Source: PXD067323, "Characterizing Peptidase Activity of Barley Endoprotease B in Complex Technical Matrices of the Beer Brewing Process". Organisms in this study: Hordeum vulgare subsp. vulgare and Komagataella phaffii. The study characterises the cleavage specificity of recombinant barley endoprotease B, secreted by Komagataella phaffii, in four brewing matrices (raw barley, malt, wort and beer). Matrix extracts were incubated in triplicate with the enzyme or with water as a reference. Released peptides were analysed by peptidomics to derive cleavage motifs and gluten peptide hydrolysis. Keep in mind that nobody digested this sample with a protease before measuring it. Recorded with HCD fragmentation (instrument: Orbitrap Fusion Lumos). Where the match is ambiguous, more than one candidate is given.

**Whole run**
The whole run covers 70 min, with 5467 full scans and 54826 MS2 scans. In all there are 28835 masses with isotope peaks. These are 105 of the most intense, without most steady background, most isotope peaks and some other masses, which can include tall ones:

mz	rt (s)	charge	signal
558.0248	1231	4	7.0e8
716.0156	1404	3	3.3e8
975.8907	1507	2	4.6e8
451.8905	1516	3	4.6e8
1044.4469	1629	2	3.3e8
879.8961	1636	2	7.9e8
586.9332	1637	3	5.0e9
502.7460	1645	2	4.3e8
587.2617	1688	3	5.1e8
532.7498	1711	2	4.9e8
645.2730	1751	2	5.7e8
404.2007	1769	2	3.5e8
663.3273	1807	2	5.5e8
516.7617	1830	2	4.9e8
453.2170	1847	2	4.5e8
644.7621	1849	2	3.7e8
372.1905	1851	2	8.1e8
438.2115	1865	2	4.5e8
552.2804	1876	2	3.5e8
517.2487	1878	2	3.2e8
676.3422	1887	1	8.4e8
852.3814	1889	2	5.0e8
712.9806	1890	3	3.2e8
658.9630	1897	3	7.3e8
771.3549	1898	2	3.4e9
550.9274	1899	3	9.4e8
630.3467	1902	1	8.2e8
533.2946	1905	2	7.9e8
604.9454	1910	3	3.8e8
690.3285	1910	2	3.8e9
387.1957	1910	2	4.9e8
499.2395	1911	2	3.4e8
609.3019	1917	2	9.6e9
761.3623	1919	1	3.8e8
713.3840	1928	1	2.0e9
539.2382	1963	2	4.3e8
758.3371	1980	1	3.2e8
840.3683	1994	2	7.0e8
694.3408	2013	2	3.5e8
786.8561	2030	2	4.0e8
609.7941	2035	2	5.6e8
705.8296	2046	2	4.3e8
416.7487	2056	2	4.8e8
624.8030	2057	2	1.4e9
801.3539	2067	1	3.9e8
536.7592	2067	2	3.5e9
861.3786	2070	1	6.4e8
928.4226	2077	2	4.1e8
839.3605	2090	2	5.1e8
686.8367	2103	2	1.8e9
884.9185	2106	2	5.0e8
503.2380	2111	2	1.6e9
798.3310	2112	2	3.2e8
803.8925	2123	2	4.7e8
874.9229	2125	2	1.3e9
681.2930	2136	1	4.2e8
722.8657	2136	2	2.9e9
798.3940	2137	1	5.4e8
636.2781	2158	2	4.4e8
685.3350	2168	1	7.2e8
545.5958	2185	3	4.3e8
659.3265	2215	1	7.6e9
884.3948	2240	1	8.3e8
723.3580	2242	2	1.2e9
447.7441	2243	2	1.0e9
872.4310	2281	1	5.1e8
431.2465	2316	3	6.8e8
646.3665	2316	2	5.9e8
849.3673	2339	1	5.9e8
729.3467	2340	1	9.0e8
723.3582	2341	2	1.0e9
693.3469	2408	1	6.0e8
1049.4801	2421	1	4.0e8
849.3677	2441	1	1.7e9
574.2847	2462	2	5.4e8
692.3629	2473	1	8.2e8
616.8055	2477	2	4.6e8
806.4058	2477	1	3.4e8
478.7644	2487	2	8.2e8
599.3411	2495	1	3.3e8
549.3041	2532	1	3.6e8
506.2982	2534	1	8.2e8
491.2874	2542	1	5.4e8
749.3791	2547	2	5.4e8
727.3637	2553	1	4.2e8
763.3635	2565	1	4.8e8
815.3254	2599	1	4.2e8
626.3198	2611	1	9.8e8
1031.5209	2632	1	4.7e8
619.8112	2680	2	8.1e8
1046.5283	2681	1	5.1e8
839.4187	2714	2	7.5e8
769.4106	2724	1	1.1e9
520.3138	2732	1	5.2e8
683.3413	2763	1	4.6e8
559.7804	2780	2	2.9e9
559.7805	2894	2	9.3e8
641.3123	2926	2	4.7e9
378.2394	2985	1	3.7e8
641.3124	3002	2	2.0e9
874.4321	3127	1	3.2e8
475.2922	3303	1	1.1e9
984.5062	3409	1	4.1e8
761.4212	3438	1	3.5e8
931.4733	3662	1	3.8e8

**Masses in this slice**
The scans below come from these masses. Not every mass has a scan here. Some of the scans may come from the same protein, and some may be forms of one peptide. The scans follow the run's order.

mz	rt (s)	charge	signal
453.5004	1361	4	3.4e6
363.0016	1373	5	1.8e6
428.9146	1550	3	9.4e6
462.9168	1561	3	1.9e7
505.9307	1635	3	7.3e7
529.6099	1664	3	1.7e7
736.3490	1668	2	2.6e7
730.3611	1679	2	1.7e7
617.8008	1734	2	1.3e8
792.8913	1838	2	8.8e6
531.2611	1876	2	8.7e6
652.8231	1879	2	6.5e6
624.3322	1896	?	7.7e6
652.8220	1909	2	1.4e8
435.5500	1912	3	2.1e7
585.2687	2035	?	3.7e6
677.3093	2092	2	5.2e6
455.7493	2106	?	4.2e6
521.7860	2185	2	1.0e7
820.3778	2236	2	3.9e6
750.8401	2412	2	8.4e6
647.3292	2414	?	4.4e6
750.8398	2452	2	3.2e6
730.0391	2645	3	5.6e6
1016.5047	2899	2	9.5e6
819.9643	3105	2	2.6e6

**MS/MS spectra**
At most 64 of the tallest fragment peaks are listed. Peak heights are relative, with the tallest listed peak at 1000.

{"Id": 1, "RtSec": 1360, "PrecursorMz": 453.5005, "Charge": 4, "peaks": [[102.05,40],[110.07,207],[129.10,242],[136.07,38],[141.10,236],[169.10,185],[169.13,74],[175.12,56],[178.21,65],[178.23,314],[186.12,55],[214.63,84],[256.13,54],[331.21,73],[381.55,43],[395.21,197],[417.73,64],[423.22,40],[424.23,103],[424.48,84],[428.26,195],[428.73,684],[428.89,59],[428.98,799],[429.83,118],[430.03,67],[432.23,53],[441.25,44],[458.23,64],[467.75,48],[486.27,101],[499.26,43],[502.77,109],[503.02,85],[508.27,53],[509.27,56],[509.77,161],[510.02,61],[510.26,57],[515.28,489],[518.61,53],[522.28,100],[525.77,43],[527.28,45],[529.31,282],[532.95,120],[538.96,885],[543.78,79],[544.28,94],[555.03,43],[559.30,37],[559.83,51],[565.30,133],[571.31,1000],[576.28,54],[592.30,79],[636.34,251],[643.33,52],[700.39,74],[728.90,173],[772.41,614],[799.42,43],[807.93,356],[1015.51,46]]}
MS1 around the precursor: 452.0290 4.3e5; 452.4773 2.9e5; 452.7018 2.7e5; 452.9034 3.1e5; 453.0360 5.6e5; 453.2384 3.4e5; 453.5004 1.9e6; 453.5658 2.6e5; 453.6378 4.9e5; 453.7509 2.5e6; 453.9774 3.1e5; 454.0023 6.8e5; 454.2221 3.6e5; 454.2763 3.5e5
Annotation: 102.05 = imm(E), 141.10 = int(PA-CO), 169.10 = int(PA), 169.13 = a2+, 175.12 = y1+, 186.12 = int(GK), 214.63 = y4++, 256.13 = int(PAS), 331.21 = y3+, 381.55 = y10+++, 428.26 = y4+, 428.73 = y16++++, 428.98 = y16++++ 13C, 441.25 = int(PASGK), 458.23 = y8++, 486.27 = y13+++, 515.28 = y14+++, 522.28 = y9++, 529.31 = y5+, 538.96 = y15+++, 571.31 = y16+++, 636.34 = y11++, 700.39 = y12++, 728.90 = y13++, 772.41 = y14++, 799.42 = y15-NH3++, 807.93 = y15++
Potential peptides:
1. VPASGKEVKRDDTPGVR | near certain, 99%

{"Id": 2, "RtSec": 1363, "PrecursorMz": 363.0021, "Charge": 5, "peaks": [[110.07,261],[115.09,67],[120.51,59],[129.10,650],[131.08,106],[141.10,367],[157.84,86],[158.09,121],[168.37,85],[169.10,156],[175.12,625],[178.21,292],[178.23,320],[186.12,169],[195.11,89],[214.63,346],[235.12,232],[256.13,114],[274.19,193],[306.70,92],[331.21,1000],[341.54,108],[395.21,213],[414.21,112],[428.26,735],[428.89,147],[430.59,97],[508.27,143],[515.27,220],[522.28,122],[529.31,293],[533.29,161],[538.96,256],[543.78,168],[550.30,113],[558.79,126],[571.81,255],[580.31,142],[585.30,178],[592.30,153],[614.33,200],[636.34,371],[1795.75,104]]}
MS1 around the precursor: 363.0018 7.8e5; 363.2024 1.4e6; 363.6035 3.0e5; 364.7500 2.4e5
The same neutral mass as scan 1, at another charge and at about the same time. Shared peaks include scan 1's y3+, y4+, y4++, y5+, y9++, y11++, y14+++ and y15+++.
Annotation: 141.10 = int(PA-CO), 158.09 = y1-NH3+, 169.10 = int(PA), 175.12 = y1+, 186.12 = int(GK), 214.63 = y4++, 256.13 = int(PAS), 274.19 = y2+, 331.21 = y3+, 428.26 = y4+, 515.27 = y14+++, 522.28 = y9++, 529.31 = y5+, 538.96 = y15+++, 571.81 = y10++, 636.34 = y11++
Potential peptides:
1. VPASGKEVKRDDTPGVR | near certain, 99%

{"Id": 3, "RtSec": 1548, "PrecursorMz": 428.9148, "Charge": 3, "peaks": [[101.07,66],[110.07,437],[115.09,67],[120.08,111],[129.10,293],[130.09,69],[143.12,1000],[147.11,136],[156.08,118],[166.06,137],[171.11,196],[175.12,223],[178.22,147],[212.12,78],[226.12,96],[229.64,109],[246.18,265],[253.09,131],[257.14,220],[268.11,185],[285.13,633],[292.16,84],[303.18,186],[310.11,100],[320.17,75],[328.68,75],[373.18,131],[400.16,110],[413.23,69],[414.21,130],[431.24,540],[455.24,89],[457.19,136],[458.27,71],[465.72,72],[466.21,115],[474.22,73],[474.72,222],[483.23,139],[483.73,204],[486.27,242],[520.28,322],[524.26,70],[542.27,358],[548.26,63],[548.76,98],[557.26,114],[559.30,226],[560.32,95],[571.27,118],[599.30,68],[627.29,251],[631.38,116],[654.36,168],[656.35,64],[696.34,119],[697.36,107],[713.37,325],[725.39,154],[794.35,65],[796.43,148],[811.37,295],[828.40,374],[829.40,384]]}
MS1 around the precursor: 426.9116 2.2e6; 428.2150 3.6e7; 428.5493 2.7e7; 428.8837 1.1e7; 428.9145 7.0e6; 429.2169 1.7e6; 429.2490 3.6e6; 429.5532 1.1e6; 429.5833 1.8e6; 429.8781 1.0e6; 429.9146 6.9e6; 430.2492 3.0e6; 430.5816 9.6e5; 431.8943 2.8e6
Annotation: 129.10 = y1-H2O+, 130.09 = y1-NH3+, 147.11 = y1+, 246.18 = y2+, 292.16 = b5++, 373.18 = b3+, 458.27 = a4+, 486.27 = b4+, 520.28 = b10++, 631.38 = y6+, 654.36 = b6+, 725.39 = b7+, 796.43 = b8+
Potential peptides:
1. SERIPAAAKDVK | near certain, 99%

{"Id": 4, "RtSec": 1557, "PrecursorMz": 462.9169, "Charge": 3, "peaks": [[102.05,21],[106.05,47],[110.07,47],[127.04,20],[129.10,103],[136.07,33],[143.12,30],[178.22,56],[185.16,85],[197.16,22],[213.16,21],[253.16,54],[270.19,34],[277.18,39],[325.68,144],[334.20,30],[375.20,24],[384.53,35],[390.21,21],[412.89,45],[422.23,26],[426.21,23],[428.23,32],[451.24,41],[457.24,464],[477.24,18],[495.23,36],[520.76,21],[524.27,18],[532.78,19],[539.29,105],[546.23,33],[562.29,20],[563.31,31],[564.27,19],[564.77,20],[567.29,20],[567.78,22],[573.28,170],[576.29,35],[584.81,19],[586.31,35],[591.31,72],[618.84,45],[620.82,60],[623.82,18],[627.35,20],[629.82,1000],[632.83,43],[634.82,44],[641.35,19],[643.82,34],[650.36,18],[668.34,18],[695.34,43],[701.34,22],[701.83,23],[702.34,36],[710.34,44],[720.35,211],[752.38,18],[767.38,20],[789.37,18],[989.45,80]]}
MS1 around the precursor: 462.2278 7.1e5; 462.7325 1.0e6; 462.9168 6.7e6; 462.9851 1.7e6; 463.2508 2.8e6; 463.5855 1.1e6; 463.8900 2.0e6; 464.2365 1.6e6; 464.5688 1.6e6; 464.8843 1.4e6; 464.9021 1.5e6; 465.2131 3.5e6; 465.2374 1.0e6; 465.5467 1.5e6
Annotation: 102.05 = imm(E), 106.05 = y1+, 270.19 = int(LR), 325.68 = b6-NH3++, 334.20 = b6++, 390.21 = b7-NH3++, 426.21 = int(RPGD), 457.24 = prec-NH3+++, 495.23 = y9++, 532.78 = b9-NH3++, 564.27 = y10-H2O++, 564.77 = y10-NH3++, 573.28 = y10++, 576.29 = b10-NH3++, 584.81 = b10++, 591.31 = y5+, 620.82 = y11-H2O++, 629.82 = y11++, 632.83 = b11-NH3++, 641.35 = b11++, 650.36 = b6-NH3+, 702.34 = y6-H2O+, 720.35 = y6+, 989.45 = y9+
Potential peptides:
1. KLRPGDEERSLS | near certain, 99%

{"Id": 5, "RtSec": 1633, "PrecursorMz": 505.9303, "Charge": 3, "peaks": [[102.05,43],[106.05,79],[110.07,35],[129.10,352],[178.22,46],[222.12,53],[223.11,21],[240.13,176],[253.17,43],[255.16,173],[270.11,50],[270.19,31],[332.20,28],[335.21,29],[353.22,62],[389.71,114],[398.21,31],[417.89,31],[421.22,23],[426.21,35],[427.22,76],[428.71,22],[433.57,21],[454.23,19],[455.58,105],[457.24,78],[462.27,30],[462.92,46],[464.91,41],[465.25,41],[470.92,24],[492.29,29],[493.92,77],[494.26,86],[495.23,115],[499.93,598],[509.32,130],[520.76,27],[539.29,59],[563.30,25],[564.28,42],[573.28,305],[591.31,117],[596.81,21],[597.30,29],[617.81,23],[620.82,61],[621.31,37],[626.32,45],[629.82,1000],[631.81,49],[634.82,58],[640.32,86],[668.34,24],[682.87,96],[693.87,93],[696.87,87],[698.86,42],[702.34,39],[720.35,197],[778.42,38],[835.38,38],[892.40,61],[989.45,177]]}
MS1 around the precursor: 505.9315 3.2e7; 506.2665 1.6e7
Compared with scan 4, the neutral mass is about 129.04 Da heavier. Shared peaks include scan 4's y1+, y5+, y6+, y9+, y9++, y10++ and y11++.
Annotation: 102.05 = a1+, 106.05 = y1+, 240.13 = b2-H2O+, 255.16 = b4-H2O++, 270.11 = int(PGD), 270.19 = int(LR), 332.20 = b6-H2O++, 353.22 = b3-H2O+, 389.71 = b7-H2O++, 426.21 = int(RPGD), 454.23 = b8-H2O++, 462.27 = y4+, 462.92 = y12+++, 495.23 = y9++, 499.93 = prec-H2O+++, 509.32 = b4-H2O+, 564.28 = y10-H2O++, 573.28 = y10++, 591.31 = y5+, 596.81 = b10-H2O++, 597.30 = b10-NH3++, 620.82 = y11-H2O++, 621.31 = y11-NH3++, 629.82 = y11++, 640.32 = b11-H2O++, 693.87 = y12++, 696.87 = b12-H2O++, 702.34 = y6-H2O+, 720.35 = y6+, 778.42 = b7-H2O+, 835.38 = y7+, 892.40 = y8+, 989.45 = y9+
Potential peptides:
1. EKLRPGDEERSLS | near certain, 99%

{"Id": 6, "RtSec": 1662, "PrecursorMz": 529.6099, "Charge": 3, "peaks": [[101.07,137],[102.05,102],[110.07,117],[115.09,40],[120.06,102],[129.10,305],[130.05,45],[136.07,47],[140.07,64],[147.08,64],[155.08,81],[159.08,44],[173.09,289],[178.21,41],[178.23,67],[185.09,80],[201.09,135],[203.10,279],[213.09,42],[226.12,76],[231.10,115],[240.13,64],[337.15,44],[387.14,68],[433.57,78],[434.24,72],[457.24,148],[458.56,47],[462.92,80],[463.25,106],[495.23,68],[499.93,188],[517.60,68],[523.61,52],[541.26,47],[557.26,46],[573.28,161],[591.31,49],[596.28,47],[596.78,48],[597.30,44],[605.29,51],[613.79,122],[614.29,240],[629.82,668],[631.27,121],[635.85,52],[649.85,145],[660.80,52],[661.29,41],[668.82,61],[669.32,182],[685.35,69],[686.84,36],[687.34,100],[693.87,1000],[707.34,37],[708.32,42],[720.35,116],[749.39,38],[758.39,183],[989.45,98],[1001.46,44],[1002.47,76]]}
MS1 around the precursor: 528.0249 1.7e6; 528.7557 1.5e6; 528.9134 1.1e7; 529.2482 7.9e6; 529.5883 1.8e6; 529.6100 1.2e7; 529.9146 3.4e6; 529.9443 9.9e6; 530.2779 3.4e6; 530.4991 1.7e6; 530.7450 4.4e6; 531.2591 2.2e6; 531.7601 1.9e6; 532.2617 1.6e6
Compared with scan 5, this peptide measures about 71.04 Da heavier. Recurring here: scan 5's y5+, y6+, y9+, y9++, y10++, y11++, y12++ and y12+++.
Annotation: 102.05 = imm(E), 155.08 = int(PG), 173.09 = a2+, 201.09 = b2+, 434.24 = b8++, 462.92 = y12+++, 463.25 = y12+++ 13C, 495.23 = y9++, 523.61 = prec-H2O+++, 573.28 = y10++, 591.31 = y5+, 629.82 = y11++, 685.35 = y12-NH3++, 693.87 = y12++, 720.35 = y6+, 749.39 = y13-H2O++, 758.39 = y13++, 989.45 = y9+
Potential peptides:
1. AEKLRPGDEERSLS | near certain, 99%

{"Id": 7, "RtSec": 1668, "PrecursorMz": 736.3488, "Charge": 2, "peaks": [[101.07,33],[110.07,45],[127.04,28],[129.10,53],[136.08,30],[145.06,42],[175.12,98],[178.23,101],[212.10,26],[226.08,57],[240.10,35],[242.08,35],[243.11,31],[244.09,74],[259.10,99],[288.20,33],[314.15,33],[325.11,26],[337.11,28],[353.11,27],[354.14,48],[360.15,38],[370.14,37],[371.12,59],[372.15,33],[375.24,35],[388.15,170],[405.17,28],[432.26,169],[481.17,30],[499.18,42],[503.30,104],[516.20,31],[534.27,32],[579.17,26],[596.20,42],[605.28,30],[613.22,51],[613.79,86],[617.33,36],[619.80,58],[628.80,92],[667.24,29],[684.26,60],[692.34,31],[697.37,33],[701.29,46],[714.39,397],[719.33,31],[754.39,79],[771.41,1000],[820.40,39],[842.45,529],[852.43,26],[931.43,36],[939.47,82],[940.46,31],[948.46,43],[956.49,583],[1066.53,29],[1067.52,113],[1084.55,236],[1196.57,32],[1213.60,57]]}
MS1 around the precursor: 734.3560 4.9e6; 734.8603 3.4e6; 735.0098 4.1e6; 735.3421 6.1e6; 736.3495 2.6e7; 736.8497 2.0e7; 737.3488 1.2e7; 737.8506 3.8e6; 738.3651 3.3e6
Annotation: 101.07 = imm(Q), 145.06 = b2+, 175.12 = y1+, 212.10 = int(PN), 226.08 = int(NE-H2O), 242.08 = b3-NH3+, 243.11 = int(QN), 244.09 = int(NE), 259.10 = b3+, 288.20 = y2+, 314.15 = int(QNA), 354.14 = int(NEQ-H2O), 360.15 = a4+, 370.14 = b4-H2O+, 371.12 = b4-NH3+, 372.15 = int(NEQ), 375.24 = y3+, 388.15 = b4+, 432.26 = y4+, 499.18 = b5-NH3+, 503.30 = y5+, 516.20 = b5+, 534.27 = y11-NH3++, 613.22 = b6-NH3+, 617.33 = y6+, 684.26 = b7-NH3+, 697.37 = y7-NH3+, 701.29 = b7+, 714.39 = y7+, 754.39 = y8-NH3+, 771.41 = y8+, 842.45 = y9+, 939.47 = y10-NH3+, 956.49 = y10+, 1066.53 = y11-H2O+, 1067.52 = y11-NH3+, 1084.55 = y11+, 1196.57 = y12-NH3+, 1213.60 = y12+
Potential peptides:
1. SGNEQNAGPNAGSLR | near certain, 99%

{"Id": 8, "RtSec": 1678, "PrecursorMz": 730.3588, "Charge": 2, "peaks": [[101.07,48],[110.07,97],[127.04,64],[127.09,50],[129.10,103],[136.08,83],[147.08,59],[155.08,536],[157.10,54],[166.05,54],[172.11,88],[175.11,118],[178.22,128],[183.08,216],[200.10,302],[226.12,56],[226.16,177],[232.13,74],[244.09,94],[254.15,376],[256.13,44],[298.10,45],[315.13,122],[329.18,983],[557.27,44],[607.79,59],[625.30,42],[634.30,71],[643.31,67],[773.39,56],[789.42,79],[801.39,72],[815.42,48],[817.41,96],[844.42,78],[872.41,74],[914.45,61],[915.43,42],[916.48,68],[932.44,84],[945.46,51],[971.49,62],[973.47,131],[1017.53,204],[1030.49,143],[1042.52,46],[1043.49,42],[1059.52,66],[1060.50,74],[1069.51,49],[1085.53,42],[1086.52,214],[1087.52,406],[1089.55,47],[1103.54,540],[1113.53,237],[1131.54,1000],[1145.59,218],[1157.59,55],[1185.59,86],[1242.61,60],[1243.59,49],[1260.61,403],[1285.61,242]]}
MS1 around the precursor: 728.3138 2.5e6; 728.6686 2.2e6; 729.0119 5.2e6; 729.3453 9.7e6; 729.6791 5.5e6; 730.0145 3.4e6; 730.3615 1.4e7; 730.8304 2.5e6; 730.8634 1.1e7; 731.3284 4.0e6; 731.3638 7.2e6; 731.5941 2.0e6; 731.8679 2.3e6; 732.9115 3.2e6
Annotation: 101.07 = imm(Q), 127.09 = int(PG-CO), 155.08 = int(PG), 157.10 = y2-H2O+, 172.11 = a2+, 175.11 = y2+, 183.08 = b2-NH3+, 200.10 = b2+, 232.13 = y3+, 244.09 = int(QD), 254.15 = int(PGV), 256.13 = int(GTP), 298.10 = b3-NH3+, 315.13 = b3+, 329.18 = y4+, 557.27 = b12-H2O++, 634.30 = b14-H2O++, 643.31 = b14++, 773.39 = a8+, 801.39 = b8+, 844.42 = a9+, 872.41 = b9+, 916.48 = y10+, 973.47 = b10+, 1017.53 = y11+, 1030.49 = b11+, 1103.54 = a12+, 1113.53 = b12-H2O+, 1131.54 = b12+, 1145.59 = y13+, 1242.61 = y14-H2O+, 1243.59 = y14-NH3+, 1260.61 = y14+, 1285.61 = b14+
Potential peptides:
1. AQDGATTRATGTPGVG | near certain, 99%

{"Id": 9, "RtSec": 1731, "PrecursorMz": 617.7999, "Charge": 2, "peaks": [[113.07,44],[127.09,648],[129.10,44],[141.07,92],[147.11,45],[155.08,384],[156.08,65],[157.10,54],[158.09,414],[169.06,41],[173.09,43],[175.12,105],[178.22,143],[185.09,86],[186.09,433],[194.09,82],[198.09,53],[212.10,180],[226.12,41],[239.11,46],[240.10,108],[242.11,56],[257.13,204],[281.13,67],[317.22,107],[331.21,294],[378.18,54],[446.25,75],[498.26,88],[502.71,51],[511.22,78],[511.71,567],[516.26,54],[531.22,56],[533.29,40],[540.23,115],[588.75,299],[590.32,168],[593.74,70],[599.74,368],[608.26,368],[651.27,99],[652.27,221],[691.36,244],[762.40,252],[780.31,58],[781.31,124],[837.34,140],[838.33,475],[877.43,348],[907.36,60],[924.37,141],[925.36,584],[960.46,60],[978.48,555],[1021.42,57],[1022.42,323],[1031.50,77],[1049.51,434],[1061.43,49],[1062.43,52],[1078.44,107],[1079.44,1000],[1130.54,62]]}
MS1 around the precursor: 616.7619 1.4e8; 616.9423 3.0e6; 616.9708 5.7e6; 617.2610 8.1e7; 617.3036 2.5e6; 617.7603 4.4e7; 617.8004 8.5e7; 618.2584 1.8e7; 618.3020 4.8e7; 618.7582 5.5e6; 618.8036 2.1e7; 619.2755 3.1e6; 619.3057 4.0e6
Annotation: 129.10 = y1-H2O+, 147.11 = y1+, 158.09 = a2+, 169.06 = b2-NH3+, 186.09 = b2+, 239.11 = b3-H2O+, 240.10 = b3-NH3+, 257.13 = b3+, 317.22 = y3+, 533.29 = y5+, 590.32 = y6+, 691.36 = y7+, 762.40 = y8+, 877.43 = y9+, 960.46 = y10-H2O+, 978.48 = y10+, 1031.50 = y11-H2O+, 1049.51 = y11+
Potential peptides:
1. NAATDATGSEGLK | near certain, 99%

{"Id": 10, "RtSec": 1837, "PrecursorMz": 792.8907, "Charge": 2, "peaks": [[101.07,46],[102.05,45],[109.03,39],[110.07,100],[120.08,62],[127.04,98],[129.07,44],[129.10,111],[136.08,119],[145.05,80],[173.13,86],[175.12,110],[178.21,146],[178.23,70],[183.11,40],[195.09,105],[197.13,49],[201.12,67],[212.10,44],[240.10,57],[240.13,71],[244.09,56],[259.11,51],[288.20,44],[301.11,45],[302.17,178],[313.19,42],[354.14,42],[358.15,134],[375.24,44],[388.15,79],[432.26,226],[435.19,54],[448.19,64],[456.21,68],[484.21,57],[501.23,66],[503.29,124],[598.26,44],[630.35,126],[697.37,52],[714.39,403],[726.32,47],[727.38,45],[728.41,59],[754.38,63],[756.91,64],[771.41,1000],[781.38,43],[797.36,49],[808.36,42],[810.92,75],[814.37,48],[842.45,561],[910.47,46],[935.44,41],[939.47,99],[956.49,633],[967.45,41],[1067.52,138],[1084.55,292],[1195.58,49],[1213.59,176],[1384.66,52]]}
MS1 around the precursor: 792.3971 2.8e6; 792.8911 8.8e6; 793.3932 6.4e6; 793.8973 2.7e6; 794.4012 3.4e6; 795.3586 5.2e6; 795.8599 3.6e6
Against scan 7, the neutral mass is about 113.08 Da heavier. Recurring here: scan 7's y4+, y5+, y7+, y8+, y9+, y10+, y11+ and y12+. Moved by the same mass: that scan's b4+ to 501.23 (b5+ here), b7+ to 814.37 (b8+ here).
Annotation: 101.07 = imm(Q), 102.05 = imm(E), 129.07 = int(AG), 173.13 = a2+, 175.12 = y1+, 183.11 = b2-H2O+, 201.12 = b2+, 212.10 = int(PN), 240.13 = b3-H2O+, 244.09 = int(NE), 259.11 = int(SGN), 288.20 = y2+, 301.11 = int(GNE), 375.24 = y3+, 388.15 = int(SGNE), 432.26 = y4+, 484.21 = b5-NH3+, 501.23 = b5+, 503.29 = y5+, 697.37 = y7-NH3+, 714.39 = y7+, 754.38 = y8-NH3+, 771.41 = y8+, 814.37 = b8+, 842.45 = y9+, 939.47 = y10-NH3+, 956.49 = y10+, 1067.52 = y11-NH3+, 1084.55 = y11+, 1195.58 = y12-H2O+, 1213.59 = y12+, 1384.66 = y14+
Potential peptides:
1. LSGNEQNAGPNAGSLR | near certain, 99%

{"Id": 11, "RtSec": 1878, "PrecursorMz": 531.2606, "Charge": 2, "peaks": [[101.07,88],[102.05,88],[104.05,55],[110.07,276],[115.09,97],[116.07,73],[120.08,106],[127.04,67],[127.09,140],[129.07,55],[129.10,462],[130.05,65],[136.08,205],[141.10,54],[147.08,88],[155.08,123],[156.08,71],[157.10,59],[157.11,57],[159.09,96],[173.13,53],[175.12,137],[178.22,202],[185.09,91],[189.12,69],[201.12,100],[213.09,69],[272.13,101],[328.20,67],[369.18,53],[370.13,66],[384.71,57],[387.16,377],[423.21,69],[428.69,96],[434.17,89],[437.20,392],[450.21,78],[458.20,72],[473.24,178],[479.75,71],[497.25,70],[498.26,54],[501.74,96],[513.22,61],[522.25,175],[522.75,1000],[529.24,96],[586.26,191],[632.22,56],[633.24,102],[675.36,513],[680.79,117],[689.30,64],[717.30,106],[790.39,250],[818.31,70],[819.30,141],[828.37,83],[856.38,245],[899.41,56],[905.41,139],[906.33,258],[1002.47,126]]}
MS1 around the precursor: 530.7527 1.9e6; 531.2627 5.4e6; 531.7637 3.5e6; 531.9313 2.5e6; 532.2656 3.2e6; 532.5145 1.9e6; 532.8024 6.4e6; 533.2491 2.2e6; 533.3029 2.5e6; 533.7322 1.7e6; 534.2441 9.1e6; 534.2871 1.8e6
Annotation: 101.07 = int(AG-CO), 104.05 = imm(M), 129.07 = int(AG), 189.12 = y2+, 272.13 = b2+, 328.20 = y3-NH3+, 370.13 = b3-NH3+, 387.16 = b3+, 428.69 = b8-NH3++, 437.20 = b8++, 458.20 = b4+, 522.25 = prec-H2O++, 522.75 = prec-NH3++, 529.24 = b5+, 586.26 = b6+, 675.36 = y7+, 689.30 = a7+, 717.30 = b7+, 790.39 = y8+, 856.38 = b8-NH3+, 905.41 = y9+
Potential peptides:
1. RDDAAGMRLG | near certain, 99%

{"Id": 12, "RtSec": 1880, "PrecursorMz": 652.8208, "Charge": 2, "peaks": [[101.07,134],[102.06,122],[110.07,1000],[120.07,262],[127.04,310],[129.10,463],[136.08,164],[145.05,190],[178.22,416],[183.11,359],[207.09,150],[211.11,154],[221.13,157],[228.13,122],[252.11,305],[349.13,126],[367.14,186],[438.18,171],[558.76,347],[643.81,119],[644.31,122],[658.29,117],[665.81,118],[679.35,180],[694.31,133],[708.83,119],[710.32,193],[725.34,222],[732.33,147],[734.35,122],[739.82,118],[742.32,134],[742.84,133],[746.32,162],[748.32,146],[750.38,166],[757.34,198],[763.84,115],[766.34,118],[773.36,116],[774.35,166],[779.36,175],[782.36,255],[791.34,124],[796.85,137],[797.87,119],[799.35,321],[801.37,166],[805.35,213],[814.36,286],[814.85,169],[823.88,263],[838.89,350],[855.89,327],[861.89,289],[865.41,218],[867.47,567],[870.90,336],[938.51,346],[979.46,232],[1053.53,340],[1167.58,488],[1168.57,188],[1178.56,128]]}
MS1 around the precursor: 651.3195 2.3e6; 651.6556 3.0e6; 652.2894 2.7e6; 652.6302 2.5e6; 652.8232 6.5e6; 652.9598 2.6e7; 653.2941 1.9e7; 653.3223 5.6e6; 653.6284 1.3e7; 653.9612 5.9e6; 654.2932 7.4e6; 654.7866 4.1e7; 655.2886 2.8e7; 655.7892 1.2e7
Annotation: 110.07 = imm(H), 252.11 = b2+, 349.13 = b3-H2O+, 367.14 = b3+, 438.18 = b4+, 558.76 = b11++, 643.81 = prec-H2O++, 644.31 = prec-NH3++, 867.47 = y9+, 938.51 = y10+, 1053.53 = y11+, 1167.58 = y12+
Potential peptides:
1. HNDAPGVRPGDLG | very likely, 90%

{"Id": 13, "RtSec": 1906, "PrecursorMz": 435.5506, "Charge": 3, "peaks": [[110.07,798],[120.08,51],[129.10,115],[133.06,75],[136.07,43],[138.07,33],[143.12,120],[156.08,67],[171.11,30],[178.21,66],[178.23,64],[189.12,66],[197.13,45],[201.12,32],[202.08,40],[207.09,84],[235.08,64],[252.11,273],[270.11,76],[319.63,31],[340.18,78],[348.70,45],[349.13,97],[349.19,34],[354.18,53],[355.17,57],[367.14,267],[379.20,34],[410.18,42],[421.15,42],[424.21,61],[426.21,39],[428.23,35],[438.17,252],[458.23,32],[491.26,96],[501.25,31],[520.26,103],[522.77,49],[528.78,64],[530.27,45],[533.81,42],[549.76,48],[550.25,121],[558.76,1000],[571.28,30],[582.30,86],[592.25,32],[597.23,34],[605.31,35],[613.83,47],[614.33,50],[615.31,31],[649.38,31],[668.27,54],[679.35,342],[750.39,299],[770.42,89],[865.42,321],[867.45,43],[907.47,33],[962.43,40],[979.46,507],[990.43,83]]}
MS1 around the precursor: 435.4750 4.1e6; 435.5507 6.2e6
The same neutral mass as scan 12, in a different charge state and at about the same time. Recurring here: that scan's b2+, b3+, b4+ and b11++.
Annotation: 110.07 = imm(H), 171.11 = y2-H2O+, 189.12 = y2+, 235.08 = b2-NH3+, 252.11 = b2+, 270.11 = int(PGD), 349.13 = b3-H2O+, 367.14 = b3+, 410.18 = a4+, 421.15 = b4-NH3+, 424.21 = b8++, 426.21 = int(RPGD), 438.17 = b4+, 458.23 = y5+, 501.25 = b10++, 549.76 = b11-H2O++, 550.25 = b11-NH3++, 558.76 = b11++, 592.25 = b6+, 614.33 = y6+, 615.31 = b12++, 770.42 = y8+
Potential peptides:
1. HNDAPGVRPGDLG | near certain, 99%

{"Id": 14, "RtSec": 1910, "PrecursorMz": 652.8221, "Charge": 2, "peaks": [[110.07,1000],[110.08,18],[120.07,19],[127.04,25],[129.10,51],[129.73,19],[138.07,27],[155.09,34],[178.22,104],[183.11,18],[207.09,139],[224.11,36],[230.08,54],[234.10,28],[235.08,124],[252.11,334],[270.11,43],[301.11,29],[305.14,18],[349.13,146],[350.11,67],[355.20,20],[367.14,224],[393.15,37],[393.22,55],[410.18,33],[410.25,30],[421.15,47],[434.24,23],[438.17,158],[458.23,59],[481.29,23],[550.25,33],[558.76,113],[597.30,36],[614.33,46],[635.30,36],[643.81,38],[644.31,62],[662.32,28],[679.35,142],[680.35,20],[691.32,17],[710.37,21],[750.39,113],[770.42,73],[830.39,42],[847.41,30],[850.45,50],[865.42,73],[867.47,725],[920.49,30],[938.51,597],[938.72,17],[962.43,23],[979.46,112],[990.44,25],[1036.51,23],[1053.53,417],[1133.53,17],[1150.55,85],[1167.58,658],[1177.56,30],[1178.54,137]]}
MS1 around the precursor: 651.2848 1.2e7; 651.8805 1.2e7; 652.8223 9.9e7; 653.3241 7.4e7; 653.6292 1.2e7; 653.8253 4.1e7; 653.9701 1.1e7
The same neutral mass as scan 13, in a different charge state and at about the same time. Shared peaks include scan 13's b2+, b3+, b4+, b11++, y5+, y6+ and y8+.
Annotation: 110.07 = imm(H), 224.11 = a2+, 230.08 = int(ND), 234.10 = b2-H2O+, 235.08 = b2-NH3+, 252.11 = b2+, 270.11 = int(PGD), 301.11 = int(NDA), 349.13 = b3-H2O+, 350.11 = b3-NH3+, 367.14 = b3+, 410.18 = a4+, 410.25 = int(PGVR), 421.15 = b4-NH3+, 434.24 = y9++, 438.17 = b4+, 458.23 = y5+, 550.25 = b11-NH3++, 558.76 = b11++, 597.30 = y6-NH3+, 614.33 = y6+, 643.81 = prec-H2O++, 644.31 = prec-NH3++, 691.32 = b7+, 770.42 = y8+, 830.39 = b8-NH3+, 847.41 = b8+, 850.45 = y9-NH3+, 867.47 = y9+, 920.49 = y10-H2O+, 938.51 = y10+, 1036.51 = y11-NH3+, 1053.53 = y11+, 1150.55 = y12-NH3+, 1167.58 = y12+
Potential peptides:
1. HNDAPGVRPGDLG | near certain, 99%

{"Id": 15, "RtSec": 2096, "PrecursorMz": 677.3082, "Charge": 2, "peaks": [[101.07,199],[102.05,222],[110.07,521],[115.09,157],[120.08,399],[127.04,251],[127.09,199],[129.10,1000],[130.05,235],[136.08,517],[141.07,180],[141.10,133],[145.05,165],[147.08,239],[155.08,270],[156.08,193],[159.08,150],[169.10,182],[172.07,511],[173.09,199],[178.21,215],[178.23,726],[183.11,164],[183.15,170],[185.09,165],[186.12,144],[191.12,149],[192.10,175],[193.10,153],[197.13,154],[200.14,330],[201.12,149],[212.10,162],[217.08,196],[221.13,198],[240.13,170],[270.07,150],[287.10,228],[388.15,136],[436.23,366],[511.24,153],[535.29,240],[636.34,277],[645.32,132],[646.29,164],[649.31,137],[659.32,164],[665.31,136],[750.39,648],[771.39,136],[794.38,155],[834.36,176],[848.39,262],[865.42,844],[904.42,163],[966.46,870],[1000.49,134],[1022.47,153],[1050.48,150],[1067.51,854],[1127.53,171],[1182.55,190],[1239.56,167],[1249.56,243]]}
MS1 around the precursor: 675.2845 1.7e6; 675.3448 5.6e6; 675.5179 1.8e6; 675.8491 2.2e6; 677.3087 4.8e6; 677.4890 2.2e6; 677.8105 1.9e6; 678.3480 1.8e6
Annotation: 120.08 = imm(F), 172.07 = b2+, 270.07 = b3-NH3+, 287.10 = b3+, 388.15 = b4+, 436.23 = y3+, 535.29 = y4+, 636.34 = y5+, 750.39 = y6+, 848.39 = y7-NH3+, 865.42 = y7+, 966.46 = y8+, 1050.48 = y9-NH3+, 1067.51 = y9+, 1182.55 = y10+, 1239.56 = y11+
Potential peptides:
1. NGDTTDNTVRNF | near certain, 99%

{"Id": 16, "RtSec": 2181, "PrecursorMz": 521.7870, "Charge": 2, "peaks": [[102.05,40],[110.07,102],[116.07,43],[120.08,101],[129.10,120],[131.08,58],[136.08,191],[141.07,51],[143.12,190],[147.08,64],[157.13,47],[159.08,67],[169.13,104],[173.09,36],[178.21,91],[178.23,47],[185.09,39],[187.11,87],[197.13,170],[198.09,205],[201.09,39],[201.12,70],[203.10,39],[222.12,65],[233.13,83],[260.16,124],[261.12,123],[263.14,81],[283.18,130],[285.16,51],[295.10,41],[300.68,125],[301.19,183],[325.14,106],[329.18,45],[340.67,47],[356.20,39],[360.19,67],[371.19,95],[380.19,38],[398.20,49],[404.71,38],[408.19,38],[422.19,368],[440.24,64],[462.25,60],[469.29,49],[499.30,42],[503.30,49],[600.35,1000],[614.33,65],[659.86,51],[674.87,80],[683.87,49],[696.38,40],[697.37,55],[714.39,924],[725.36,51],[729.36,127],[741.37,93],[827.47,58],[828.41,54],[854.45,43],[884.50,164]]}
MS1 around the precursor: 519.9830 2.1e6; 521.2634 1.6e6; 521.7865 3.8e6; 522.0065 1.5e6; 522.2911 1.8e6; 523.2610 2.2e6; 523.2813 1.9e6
Annotation: 131.08 = a2+, 141.07 = b2-H2O+, 159.08 = b2+, 198.09 = b3-H2O+, 201.12 = int(SL), 285.16 = int(GIN), 300.68 = y6++, 301.19 = a4+, 329.18 = b4+, 503.30 = y5+, 600.35 = y6+, 696.38 = y7-H2O+, 697.37 = y7-NH3+, 714.39 = y7+, 827.47 = y8+, 854.45 = b9+, 884.50 = y9+
Potential peptides:
1. GTGINPARSLG | near certain, 98%

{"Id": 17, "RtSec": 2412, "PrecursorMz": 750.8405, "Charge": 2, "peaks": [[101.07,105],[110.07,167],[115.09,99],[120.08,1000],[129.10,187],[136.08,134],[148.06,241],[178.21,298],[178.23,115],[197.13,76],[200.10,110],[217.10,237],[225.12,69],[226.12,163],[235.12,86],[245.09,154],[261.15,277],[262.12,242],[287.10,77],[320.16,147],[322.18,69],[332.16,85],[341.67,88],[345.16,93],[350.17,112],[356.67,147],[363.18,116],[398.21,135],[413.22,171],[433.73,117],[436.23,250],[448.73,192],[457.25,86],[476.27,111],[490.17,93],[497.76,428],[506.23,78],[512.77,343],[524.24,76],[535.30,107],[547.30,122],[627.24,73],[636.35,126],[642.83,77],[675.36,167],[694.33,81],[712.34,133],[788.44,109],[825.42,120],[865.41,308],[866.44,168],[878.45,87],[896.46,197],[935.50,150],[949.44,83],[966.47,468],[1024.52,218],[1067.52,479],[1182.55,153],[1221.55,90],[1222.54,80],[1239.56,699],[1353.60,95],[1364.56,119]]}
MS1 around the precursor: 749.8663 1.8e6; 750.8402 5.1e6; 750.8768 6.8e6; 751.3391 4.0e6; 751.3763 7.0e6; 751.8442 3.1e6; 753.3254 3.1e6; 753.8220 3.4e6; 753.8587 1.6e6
Relative to scan 15, this peptide measures about 147.06 Da heavier. Recurring here: that scan's y3+, y4+, y5+, y7+, y8+, y9+, y10+ and y11+.
Annotation: 120.08 = imm(F), 245.09 = b2-NH3+, 262.12 = b2+, 287.10 = int(NGD), 436.23 = y3+, 535.30 = y4+, 636.35 = y5+, 865.41 = y7+, 949.44 = y8-NH3+, 966.47 = y8+, 1067.52 = y9+, 1182.55 = y10+, 1221.55 = b11+, 1222.54 = y11-NH3+, 1239.56 = y11+, 1353.60 = y12+
Potential peptides:
1. FNGDTTDNTVRNF | near certain, 99%

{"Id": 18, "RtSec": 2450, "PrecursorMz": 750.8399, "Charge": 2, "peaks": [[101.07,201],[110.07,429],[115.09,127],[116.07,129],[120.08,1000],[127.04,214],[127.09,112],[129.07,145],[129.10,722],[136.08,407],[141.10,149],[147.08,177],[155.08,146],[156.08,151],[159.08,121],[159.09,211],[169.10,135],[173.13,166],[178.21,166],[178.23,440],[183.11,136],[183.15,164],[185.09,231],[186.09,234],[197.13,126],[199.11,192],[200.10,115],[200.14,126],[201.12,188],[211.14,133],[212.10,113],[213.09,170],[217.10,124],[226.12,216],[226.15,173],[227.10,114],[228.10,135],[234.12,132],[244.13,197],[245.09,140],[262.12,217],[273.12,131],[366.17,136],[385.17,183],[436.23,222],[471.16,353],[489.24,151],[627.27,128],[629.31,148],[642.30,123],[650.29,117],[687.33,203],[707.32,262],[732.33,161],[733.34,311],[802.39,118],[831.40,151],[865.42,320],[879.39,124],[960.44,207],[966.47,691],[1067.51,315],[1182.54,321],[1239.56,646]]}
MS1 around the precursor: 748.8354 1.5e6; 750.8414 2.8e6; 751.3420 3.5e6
Same precursor as scan 17. Recurring here: that scan's b2+, y3+, y7+, y8+, y9+, y10+ and y11+.
Annotation: 120.08 = imm(F), 234.12 = a2+, 245.09 = b2-NH3+, 262.12 = b2+, 436.23 = y3+, 865.42 = y7+, 966.47 = y8+, 1067.51 = y9+, 1182.54 = y10+, 1239.56 = y11+
Potential peptides:
1. FNGDTTDNTVRNF | near certain, 99%

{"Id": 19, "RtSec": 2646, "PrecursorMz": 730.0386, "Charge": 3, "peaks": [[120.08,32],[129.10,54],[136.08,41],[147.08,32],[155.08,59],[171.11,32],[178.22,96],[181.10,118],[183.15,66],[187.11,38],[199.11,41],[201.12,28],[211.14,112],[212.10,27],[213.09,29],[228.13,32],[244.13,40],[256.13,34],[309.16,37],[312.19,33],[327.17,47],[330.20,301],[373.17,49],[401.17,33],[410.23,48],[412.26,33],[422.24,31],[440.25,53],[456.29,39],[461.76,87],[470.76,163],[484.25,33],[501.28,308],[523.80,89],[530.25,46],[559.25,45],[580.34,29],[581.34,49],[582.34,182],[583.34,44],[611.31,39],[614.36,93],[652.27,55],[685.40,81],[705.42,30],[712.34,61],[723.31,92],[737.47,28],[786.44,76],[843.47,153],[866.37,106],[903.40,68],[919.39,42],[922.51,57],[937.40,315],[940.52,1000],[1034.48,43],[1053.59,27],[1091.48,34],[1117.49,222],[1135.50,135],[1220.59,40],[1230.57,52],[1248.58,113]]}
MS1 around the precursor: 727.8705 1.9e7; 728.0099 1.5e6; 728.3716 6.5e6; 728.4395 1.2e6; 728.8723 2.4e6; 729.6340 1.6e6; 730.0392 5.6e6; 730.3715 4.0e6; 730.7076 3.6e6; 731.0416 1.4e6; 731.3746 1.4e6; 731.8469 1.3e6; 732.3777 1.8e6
Annotation: 155.08 = int(PG), 171.11 = int(PT-CO), 181.10 = int(PT-H2O), 183.15 = int(IP-CO), 187.11 = a2+, 199.11 = int(PT), 211.14 = int(IP), 256.13 = int(PGT), 309.16 = int(PTQ-H2O), 312.19 = int(PTI), 327.17 = int(PTQ), 422.24 = y8++, 440.25 = int(LPTQ), 461.76 = y9-H2O++, 470.76 = y9++, 484.25 = y4-NH3+, 501.28 = y4+, 559.25 = b12-H2O++, 614.36 = y5+, 685.40 = y6+, 786.44 = y7+, 843.47 = y8+, 866.37 = b9+, 919.39 = b10-H2O+, 922.51 = y9-H2O+, 937.40 = b10+, 940.52 = y9+, 1117.49 = b12-H2O+, 1135.50 = b12+, 1220.59 = a13+, 1230.57 = b13-H2O+, 1248.58 = b13+
Potential peptides:
1. DVPHGSGTDAPTIPGTALPTQR | very likely, 90%

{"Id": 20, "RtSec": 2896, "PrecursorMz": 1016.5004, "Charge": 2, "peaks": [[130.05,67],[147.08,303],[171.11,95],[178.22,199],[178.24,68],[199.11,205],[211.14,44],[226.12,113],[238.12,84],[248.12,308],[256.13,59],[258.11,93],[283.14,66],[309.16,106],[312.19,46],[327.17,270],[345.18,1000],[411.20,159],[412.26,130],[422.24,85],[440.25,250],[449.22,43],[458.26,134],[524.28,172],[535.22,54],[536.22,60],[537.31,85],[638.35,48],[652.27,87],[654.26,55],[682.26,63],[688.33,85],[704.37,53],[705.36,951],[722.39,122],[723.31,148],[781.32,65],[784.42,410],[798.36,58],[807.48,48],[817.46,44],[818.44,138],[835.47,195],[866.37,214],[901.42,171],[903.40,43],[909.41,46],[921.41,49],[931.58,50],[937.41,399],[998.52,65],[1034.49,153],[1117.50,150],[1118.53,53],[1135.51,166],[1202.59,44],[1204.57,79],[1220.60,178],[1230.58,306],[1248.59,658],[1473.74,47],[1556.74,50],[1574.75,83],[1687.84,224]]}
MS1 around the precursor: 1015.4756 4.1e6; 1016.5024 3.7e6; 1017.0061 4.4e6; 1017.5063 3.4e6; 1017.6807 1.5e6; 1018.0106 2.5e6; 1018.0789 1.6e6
Compared with scan 19, this peptide measures about 156.11 Da lighter. The peaks in common include scan 19's b9+, b10+, b12+ and b13+. Shifted by that mass: scan 19's y4+ to 345.18 (y3+ here), y5+ to 458.26 (y4+ here), y9+ to 784.42 (y8+ here).
Annotation: 130.05 = y1-NH3+, 147.08 = y1+, 171.11 = int(PT-CO), 199.11 = int(PT), 211.14 = int(IP), 238.12 = int(PGT-H2O), 248.12 = y2+, 256.13 = int(PGT), 312.19 = int(PTI), 327.17 = y3-H2O+, 345.18 = y3+, 440.25 = y4-H2O+, 449.22 = b4+, 458.26 = y4+, 537.31 = int(PGTALP), 784.42 = y8+, 866.37 = b9+, 909.41 = a10+, 937.41 = b10+, 1117.50 = b12-H2O+, 1135.51 = b12+, 1220.60 = a13+, 1230.58 = b13-H2O+, 1248.59 = b13+, 1556.74 = b17-H2O+, 1574.75 = b17+, 1687.84 = b18+
Potential peptides:
1. DVPHGSGTDAPTIPGTALPTQ | very likely, 90%

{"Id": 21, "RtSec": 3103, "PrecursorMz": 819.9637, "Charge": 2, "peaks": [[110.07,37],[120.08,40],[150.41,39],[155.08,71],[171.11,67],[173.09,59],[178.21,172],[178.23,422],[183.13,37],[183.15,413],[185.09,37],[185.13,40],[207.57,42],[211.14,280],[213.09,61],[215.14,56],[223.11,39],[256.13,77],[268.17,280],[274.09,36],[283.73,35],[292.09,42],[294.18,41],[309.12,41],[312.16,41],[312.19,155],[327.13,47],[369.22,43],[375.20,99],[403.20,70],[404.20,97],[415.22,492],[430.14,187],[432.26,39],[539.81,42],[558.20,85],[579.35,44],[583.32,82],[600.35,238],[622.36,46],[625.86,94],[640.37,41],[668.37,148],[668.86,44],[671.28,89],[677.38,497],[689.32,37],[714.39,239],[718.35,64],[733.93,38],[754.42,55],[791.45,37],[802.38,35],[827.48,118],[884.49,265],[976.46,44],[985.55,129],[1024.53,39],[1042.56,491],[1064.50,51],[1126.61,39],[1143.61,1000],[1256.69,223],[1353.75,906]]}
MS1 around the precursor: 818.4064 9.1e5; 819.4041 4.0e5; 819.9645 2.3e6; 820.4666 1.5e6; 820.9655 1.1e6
Compared with scan 16, this peptide measures about 596.35 Da heavier. The peaks in common include that scan's y6+, y7+, y8+ and y9+.
Annotation: 155.08 = b2-H2O+, 171.11 = y2-H2O+, 173.09 = b2+, 183.15 = int(IP-CO), 211.14 = int(IP), 215.14 = int(TI), 268.17 = b3-H2O+, 294.18 = int(TIP-H2O), 312.19 = int(TIP), 432.26 = y4+, 579.35 = b6-H2O+, 583.32 = y6-NH3+, 600.35 = y6+, 668.37 = y14-H2O++, 668.86 = y14-NH3++, 677.38 = y14++, 714.39 = y7+, 733.93 = y15++, 827.48 = y8+, 884.49 = y9+, 985.55 = y10+, 1042.56 = y11+, 1143.61 = y12+, 1256.69 = y13+, 1353.75 = y14+
Potential peptides:
1. ATIPITGTGINPARSLG | near certain, 99%

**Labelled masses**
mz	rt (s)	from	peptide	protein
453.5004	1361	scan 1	VPASGKEVKRDDTPGVR	Predicted protein (F2D3S4)
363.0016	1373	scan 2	VPASGKEVKRDDTPGVR	Predicted protein (F2D3S4)
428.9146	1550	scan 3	SERIPAAAKDVK	Predicted protein (F2D3S4)
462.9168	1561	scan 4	KLRPGDEERSLS	Predicted protein (F2D3S4)
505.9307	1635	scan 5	EKLRPGDEERSLS	Predicted protein (F2D3S4)
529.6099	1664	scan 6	AEKLRPGDEERSLS	Predicted protein (F2D3S4)
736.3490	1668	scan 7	SGNEQNAGPNAGSLR	Peroxidase (F2E8K5)
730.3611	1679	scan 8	AQDGATTRATGTPGVG	Predicted protein (F2D3S4)
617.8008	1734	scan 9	NAATDATGSEGLK	Predicted protein (F2D3S4)
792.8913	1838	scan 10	LSGNEQNAGPNAGSLR	Peroxidase (F2E8K5)
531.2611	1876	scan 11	RDDAAGMRLG	Predicted protein (F2D3S4)
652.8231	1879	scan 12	HNDAPGVRPGDLG	Predicted protein (F2D3S4)
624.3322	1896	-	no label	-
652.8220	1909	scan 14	HNDAPGVRPGDLG	Predicted protein (F2D3S4)
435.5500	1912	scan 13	HNDAPGVRPGDLG	Predicted protein (F2D3S4)
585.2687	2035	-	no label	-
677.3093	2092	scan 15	NGDTTDNTVRNF	Peroxidase (F2E8K5)
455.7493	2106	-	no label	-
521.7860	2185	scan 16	GTGINPARSLG	Uncharacterized protein (A0A8I7BIN6)
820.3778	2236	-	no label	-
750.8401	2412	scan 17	FNGDTTDNTVRNF	Peroxidase (F2E8K5)
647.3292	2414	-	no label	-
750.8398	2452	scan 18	FNGDTTDNTVRNF	Peroxidase (F2E8K5)
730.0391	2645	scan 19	DVPHGSGTDAPTIPGTALPTQR	Uncharacterized protein (A0A8I6XRD3)
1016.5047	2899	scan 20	DVPHGSGTDAPTIPGTALPTQ	Uncharacterized protein (A0A8I6XRD3)
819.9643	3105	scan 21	ATIPITGTGINPARSLG	Uncharacterized protein (A0A8I7BIN6)

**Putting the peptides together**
- Scans 1, 2, 3, 4, 5, 6, 8, 9, 11, 12, 13 and 14: 9 peptides of Predicted protein (LOC123410370, F2D3S4, Hordeum vulgare). These scans cover residues 114-138, 148-157, 183-199, 378-390, 459-474 and 508-521 of its 601 residues.
- Scans 7, 10, 15, 17 and 18: 4 peptides of Peroxidase (LOC123429457, F2E8K5, Hordeum vulgare). These scans cover residues 77-92 and 261-273 of its 313 residues.
- Scans 16 and 21: 2 peptides of Uncharacterized protein (LOC123413208, A0A8I7BIN6, Hordeum vulgare). These scans cover residues 229-245 of its 304 residues.
- Scans 19 and 20: 2 peptides of Uncharacterized protein (LOC123398480, A0A8I6XRD3, Hordeum vulgare). These scans cover residues 52-73 of its 112 residues.